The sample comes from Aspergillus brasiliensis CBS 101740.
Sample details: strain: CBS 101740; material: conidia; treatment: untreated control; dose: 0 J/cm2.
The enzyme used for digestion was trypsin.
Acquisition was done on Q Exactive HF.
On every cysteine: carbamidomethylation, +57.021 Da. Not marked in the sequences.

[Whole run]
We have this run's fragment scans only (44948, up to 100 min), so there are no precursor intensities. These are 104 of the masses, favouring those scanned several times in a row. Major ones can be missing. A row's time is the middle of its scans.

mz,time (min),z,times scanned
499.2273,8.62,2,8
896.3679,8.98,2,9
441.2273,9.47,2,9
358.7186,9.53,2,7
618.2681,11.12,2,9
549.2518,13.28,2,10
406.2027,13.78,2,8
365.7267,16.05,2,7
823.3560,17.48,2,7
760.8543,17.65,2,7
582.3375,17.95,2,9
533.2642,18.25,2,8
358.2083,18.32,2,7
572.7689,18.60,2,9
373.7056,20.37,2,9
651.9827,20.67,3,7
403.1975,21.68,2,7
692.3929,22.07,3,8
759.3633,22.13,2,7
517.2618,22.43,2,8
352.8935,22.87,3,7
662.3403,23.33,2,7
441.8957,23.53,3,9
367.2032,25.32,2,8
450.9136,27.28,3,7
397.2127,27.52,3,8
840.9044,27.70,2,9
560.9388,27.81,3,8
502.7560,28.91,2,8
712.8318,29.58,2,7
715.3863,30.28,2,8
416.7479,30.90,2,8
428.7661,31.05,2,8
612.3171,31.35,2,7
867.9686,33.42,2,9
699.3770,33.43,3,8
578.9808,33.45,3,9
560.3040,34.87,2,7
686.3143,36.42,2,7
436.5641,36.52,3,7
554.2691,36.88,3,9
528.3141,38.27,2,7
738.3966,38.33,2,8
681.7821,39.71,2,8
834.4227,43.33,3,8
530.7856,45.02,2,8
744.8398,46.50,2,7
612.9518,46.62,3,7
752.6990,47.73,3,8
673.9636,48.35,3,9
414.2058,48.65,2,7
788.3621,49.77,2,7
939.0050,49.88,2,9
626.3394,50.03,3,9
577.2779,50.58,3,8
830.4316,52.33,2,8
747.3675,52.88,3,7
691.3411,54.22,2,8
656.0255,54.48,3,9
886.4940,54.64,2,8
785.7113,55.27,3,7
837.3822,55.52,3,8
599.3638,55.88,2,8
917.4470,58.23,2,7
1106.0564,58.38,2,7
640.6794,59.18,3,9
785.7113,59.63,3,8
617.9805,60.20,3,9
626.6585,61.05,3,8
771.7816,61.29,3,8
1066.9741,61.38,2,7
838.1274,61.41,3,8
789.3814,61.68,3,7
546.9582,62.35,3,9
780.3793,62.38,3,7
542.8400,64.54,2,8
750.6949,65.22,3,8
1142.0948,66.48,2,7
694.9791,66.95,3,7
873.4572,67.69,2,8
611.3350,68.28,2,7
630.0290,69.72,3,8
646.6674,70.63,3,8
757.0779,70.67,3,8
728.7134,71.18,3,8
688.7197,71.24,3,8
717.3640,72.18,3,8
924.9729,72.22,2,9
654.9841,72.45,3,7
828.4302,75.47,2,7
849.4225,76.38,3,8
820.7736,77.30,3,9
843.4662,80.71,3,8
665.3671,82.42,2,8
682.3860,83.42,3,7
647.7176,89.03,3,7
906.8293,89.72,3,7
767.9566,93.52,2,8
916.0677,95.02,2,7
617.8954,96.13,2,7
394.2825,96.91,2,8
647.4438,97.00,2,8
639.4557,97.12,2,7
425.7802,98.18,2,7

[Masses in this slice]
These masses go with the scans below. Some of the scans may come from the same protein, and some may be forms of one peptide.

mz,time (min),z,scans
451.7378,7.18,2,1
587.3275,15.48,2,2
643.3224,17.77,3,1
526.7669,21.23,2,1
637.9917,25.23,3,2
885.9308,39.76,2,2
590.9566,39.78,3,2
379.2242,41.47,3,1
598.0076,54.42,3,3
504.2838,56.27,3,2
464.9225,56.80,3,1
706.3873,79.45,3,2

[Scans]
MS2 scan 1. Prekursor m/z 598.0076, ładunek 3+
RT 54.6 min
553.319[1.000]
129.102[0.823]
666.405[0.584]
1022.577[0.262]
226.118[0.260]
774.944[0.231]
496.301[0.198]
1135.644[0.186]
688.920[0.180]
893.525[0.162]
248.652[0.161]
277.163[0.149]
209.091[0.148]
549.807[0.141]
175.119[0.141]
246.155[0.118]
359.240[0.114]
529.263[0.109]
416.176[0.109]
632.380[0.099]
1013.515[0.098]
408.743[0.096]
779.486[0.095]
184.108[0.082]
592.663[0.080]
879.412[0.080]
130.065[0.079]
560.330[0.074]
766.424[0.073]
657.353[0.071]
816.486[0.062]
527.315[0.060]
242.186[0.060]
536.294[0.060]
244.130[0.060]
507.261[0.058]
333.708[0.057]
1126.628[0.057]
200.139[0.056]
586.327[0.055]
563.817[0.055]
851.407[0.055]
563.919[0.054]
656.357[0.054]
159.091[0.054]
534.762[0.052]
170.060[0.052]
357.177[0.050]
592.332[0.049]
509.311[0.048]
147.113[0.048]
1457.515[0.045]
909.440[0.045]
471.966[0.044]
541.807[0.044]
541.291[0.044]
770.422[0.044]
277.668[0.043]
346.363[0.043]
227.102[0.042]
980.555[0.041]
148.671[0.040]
Leading candidate: DKGDLKIENLLGHLAR, high, 98%
Peak annotations: 175.119 y1, 226.118 b2-H2O, 227.102 b2-NH3, 242.186 internal-LK, 244.130 b2, 246.155 y2, 248.652 y4++, 277.163 y5++, 333.708 y6++, 357.177 internal-IEN, 359.240 y3, 416.176 b4, 496.301 y4, 507.261 b9++, 529.263 b5, 536.294 y5-NH3, 553.319 y5, 563.817 b10++, 592.332 parent-NH3+++, 592.663 parent-NH3+++ iso1, 632.380 y11++, 657.353 b6, 666.405 y6, 688.920 y12++, 766.424 y14-NH3++, 774.944 y14++, 779.486 y7, 893.525 y8, 1013.515 b9, 1022.577 y9, 1126.628 b10, 1135.644 y10

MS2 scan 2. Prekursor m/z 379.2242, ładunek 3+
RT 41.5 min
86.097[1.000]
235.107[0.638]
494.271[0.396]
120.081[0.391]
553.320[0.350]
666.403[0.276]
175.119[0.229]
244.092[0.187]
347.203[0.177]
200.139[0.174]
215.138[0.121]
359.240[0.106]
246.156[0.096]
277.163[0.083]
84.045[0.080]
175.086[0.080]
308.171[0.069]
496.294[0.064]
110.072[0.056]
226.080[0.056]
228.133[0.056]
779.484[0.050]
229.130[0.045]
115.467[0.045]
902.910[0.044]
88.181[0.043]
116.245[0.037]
Relative to scan 1, this peptide measures about 656.35 Da lighter. Recurring here: that scan's y1, y2, y3, y4, y5, y5++, y6 and y7.
Leading candidate: IENLLGHLAR, high, 99%
Peak annotations: 84.045 imm. E-H2O, 86.097 imm. L/I, 110.072 imm. H, 175.119 y1, 200.139 internal-NL-CO, 215.138 a2, 226.080 internal-EN-H2O, 228.133 internal-NL, 229.130 y2-NH3, 244.092 internal-EN, 246.156 y2, 277.163 y5++, 308.171 internal-LGH, 359.240 y3, 496.294 y4, 553.320 y5, 666.403 y6, 779.484 y7

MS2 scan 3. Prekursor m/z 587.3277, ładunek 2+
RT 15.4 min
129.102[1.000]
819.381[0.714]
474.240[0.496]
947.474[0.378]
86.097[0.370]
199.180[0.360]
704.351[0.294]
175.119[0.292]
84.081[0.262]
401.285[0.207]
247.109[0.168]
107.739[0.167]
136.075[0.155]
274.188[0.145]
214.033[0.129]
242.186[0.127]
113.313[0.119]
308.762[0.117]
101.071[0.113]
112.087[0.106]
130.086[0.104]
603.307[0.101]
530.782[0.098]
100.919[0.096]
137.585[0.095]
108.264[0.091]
Leading candidate: LLKDTEAEVR, high, 99%
Peak annotations: 84.081 imm. K-NH3, 86.097 imm. L/I, 112.087 imm. R-NH3, 175.119 y1, 199.180 a2, 242.186 internal-LK, 274.188 y2, 474.240 y8++, 530.782 y9++, 603.307 y5, 704.351 y6, 819.381 y7, 947.474 y8

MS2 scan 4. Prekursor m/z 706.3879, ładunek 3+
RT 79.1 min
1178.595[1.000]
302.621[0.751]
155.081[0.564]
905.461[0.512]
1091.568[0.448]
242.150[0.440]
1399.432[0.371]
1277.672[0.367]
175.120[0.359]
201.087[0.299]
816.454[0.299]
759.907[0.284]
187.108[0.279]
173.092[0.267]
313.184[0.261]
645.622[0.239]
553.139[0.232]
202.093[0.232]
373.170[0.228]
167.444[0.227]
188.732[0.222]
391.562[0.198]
Leading candidate: ATAEILGALVSSVADTSVEKR, fairly high, 90%
Peak annotations: 155.081 b2-H2O, 173.092 b2, 175.120 y1, 187.108 internal-VS, 201.087 internal-AE, 242.150 internal-LGA, 373.170 b4, 759.907 y15++, 816.454 y16++, 905.461 y8, 1091.568 y10, 1178.595 y11, 1277.672 y12

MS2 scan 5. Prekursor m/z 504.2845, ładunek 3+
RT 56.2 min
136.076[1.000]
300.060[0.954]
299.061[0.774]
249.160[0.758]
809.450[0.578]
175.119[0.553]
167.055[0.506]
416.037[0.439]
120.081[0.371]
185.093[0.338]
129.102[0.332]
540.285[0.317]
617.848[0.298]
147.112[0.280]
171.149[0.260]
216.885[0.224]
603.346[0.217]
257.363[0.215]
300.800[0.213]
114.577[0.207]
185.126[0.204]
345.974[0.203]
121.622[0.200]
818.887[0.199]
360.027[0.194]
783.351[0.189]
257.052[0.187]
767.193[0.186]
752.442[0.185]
Leading candidate: IYPSLQGLVEVHR, fairly high, 85% / something unlisted, very low, 15%
Peak annotations: 136.076 imm. Y, 175.119 y1, 249.160 a2, 540.285 y4, 617.848 y11++, 752.442 y6, 809.450 y7

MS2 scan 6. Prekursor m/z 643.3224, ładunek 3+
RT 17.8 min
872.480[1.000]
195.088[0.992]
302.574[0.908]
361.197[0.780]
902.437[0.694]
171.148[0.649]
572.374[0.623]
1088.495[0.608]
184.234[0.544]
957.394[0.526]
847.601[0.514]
Leading candidate: GHLTAM(ox)TGDGVNDAPSLKK, low, 60% / something unlisted, low, 40%
Peak annotations: 195.088 b2, 572.374 y5, 872.480 y8, 957.394 b10

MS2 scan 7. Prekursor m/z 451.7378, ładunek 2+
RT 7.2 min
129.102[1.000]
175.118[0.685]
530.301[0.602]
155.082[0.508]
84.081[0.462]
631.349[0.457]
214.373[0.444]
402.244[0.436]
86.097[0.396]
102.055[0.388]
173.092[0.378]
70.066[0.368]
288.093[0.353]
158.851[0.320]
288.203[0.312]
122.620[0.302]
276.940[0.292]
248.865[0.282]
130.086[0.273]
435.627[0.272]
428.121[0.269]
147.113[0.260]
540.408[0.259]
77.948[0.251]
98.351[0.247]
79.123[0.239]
Leading candidate: EAATQNLR, fairly high, 90%
Peak annotations: 86.097 imm. L/I, 102.055 a1, 173.092 a2, 175.118 y1, 288.203 y2, 402.244 y3, 530.301 y4, 631.349 y5

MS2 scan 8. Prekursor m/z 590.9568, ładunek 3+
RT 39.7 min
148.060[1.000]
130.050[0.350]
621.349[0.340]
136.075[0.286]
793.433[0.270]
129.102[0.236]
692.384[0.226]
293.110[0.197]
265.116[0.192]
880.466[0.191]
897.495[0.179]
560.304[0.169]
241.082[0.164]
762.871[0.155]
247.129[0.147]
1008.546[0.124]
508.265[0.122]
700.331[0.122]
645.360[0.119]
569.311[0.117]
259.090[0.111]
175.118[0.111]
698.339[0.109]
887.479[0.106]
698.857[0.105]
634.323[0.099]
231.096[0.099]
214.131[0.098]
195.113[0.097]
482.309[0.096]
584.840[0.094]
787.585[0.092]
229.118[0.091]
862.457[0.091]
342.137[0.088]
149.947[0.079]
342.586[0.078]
Leading candidate: GRFFLATSKEEEEVE, high, 99%
Peak annotations: 130.050 y1-H2O, 148.060 y1, 214.131 b2, 229.118 y2-H2O, 231.096 internal-EE-CO, 241.082 internal-EE-H2O, 247.129 y2, 259.090 internal-EE, 508.265 b4, 560.304 b10-H2O++, 569.311 b10++, 621.349 b5, 692.384 b6, 698.339 b12++, 762.871 b13++, 793.433 b7, 862.457 b8-H2O, 880.466 b8, 1008.546 b9

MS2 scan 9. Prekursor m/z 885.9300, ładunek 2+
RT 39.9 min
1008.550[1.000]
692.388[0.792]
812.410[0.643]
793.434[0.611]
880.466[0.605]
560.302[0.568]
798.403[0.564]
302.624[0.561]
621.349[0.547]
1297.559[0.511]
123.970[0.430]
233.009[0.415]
The same neutral mass as scan 8, in a different charge state and at about the same time. Recurring here: that scan's b5, b6, b7, b8 and b9.
Leading candidate: GRFFLATSKEEEEVE, fairly high, 90%
Peak annotations: 560.302 b10-H2O++, 621.349 b5, 692.388 b6, 793.434 b7, 812.410 b14++, 880.466 b8, 1008.550 b9

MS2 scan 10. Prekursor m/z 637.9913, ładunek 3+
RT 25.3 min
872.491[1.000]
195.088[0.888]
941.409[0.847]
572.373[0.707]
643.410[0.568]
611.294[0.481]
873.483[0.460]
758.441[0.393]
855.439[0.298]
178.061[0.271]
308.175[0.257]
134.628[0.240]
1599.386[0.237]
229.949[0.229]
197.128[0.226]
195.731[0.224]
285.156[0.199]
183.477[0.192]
Leading candidate: GHLTAMTGDGVNDAPSLKK, fairly high, 90%
Peak annotations: 195.088 b2, 308.175 b3, 572.373 y5, 611.294 b6, 643.410 y6, 758.441 y7, 872.491 y8, 941.409 b10

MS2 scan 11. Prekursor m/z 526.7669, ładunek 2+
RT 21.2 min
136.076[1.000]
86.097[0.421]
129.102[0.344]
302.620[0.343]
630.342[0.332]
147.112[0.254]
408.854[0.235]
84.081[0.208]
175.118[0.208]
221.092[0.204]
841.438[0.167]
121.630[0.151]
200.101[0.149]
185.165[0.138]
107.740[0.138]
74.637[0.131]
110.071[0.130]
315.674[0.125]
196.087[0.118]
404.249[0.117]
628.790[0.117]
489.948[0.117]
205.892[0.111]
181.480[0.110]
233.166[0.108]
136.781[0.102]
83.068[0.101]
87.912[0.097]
Leading candidate: YGTTPESLGK, fairly high, 90%
Peak annotations: 84.081 imm. K-NH3, 86.097 imm. L/I, 129.102 y1-H2O, 136.076 imm. Y, 147.112 y1, 221.092 b2, 315.674 y6++, 404.249 y4, 630.342 y6

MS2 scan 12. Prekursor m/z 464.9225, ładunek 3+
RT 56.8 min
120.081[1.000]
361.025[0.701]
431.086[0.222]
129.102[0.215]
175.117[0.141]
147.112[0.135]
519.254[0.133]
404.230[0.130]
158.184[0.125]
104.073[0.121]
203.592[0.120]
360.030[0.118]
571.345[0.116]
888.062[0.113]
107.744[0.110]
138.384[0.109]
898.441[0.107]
Leading candidate: KLTEVFGVDWAK, fairly high, 90%
Peak annotations: 120.081 imm. F, 129.102 y1-H2O, 147.112 y1, 404.230 y3, 519.254 y4, 571.345 b5

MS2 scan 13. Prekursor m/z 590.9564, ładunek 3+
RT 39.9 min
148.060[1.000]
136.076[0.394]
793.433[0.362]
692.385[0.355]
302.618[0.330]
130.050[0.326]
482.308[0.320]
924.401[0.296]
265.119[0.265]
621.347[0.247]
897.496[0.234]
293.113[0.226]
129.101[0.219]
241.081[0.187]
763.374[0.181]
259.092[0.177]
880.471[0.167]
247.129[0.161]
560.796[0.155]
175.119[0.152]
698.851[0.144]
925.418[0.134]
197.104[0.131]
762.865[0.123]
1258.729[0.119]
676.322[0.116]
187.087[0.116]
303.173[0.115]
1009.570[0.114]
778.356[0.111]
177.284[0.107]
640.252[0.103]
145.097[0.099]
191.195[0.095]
The same precursor as scan 8 and at about the same time. Recurring here: scan 8's b5, b6, b7, b8, b13++, y1 and y2.
Leading candidate: GRFFLATSKEEEEVE, fairly high, 90%
Peak annotations: 130.050 y1-H2O, 148.060 y1, 197.104 b2-NH3, 241.081 internal-EE-H2O, 247.129 y2, 259.092 internal-EE, 560.796 b10-NH3++, 621.347 b5, 692.385 b6, 762.865 b13++, 793.433 b7, 880.471 b8

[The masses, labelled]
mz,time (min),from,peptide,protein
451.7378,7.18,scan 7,EAATQNLR,Phosphatase PP2A regulatory subunit A/Splicing factor 3B subunit 1-like HEAT repeat domain-containing protein (A0A1L9UFR0)
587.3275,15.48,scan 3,LLKDTEAEVR,Phosphatase PP2A regulatory subunit A/Splicing factor 3B subunit 1-like HEAT repeat domain-containing protein (A0A1L9UFR0)
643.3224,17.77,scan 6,GHLTAM(ox)TGDGVNDAPSLKK (uncertain),"Plasma membrane ATPase (A0A1L9UCL1), if the peptide is right"
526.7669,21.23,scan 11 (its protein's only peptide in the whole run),YGTTPESLGK,Uncharacterized protein (A0A1L9UPP3) (rests on one peptide)
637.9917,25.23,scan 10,GHLTAMTGDGVNDAPSLKK,Plasma membrane ATPase (A0A1L9UCL1)
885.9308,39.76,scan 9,GRFFLATSKEEEEVE,Plasma membrane ATPase (A0A1L9UCL1)
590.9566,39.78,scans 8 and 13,GRFFLATSKEEEEVE,Plasma membrane ATPase (A0A1L9UCL1)
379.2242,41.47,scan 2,IENLLGHLAR,Plasma membrane ATPase (A0A1L9UCL1)
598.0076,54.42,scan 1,DKGDLKIENLLGHLAR,Plasma membrane ATPase (A0A1L9UCL1)
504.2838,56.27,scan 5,IYPSLQGLVEVHR,Proteasome activator subunit 4 (A0A1L9UH59)
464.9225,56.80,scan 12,KLTEVFGVDWAK,Phosphatase PP2A regulatory subunit A/Splicing factor 3B subunit 1-like HEAT repeat domain-containing protein (A0A1L9UFR0)
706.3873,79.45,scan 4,ATAEILGALVSSVADTSVEKR,Proteasome activator subunit 4 (A0A1L9UH59)

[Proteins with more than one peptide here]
- Scans 1, 2, 8, 9, 10 and 13: 4 peptides of Plasma membrane ATPase (ASPBRDRAFT_131155, A0A1L9UCL1). These scans cover residues 697-715, 974-989 and 1002-1016 of its 1016 residues. Scan 6 may belong here too.
- Scans 3, 7 and 12: 3 peptides of Phosphatase PP2A regulatory subunit A/Splicing factor 3B subunit 1-like HEAT repeat domain-containing protein (ASPBRDRAFT_31397, A0A1L9UFR0). These scans cover residues 292-301 and 469-488 of its 627 residues.
- Scans 4 and 5: 2 peptides of Proteasome activator subunit 4 (ASPBRDRAFT_30769, A0A1L9UH59). These scans cover residues 484-496 and 1476-1496 of its 1963 residues.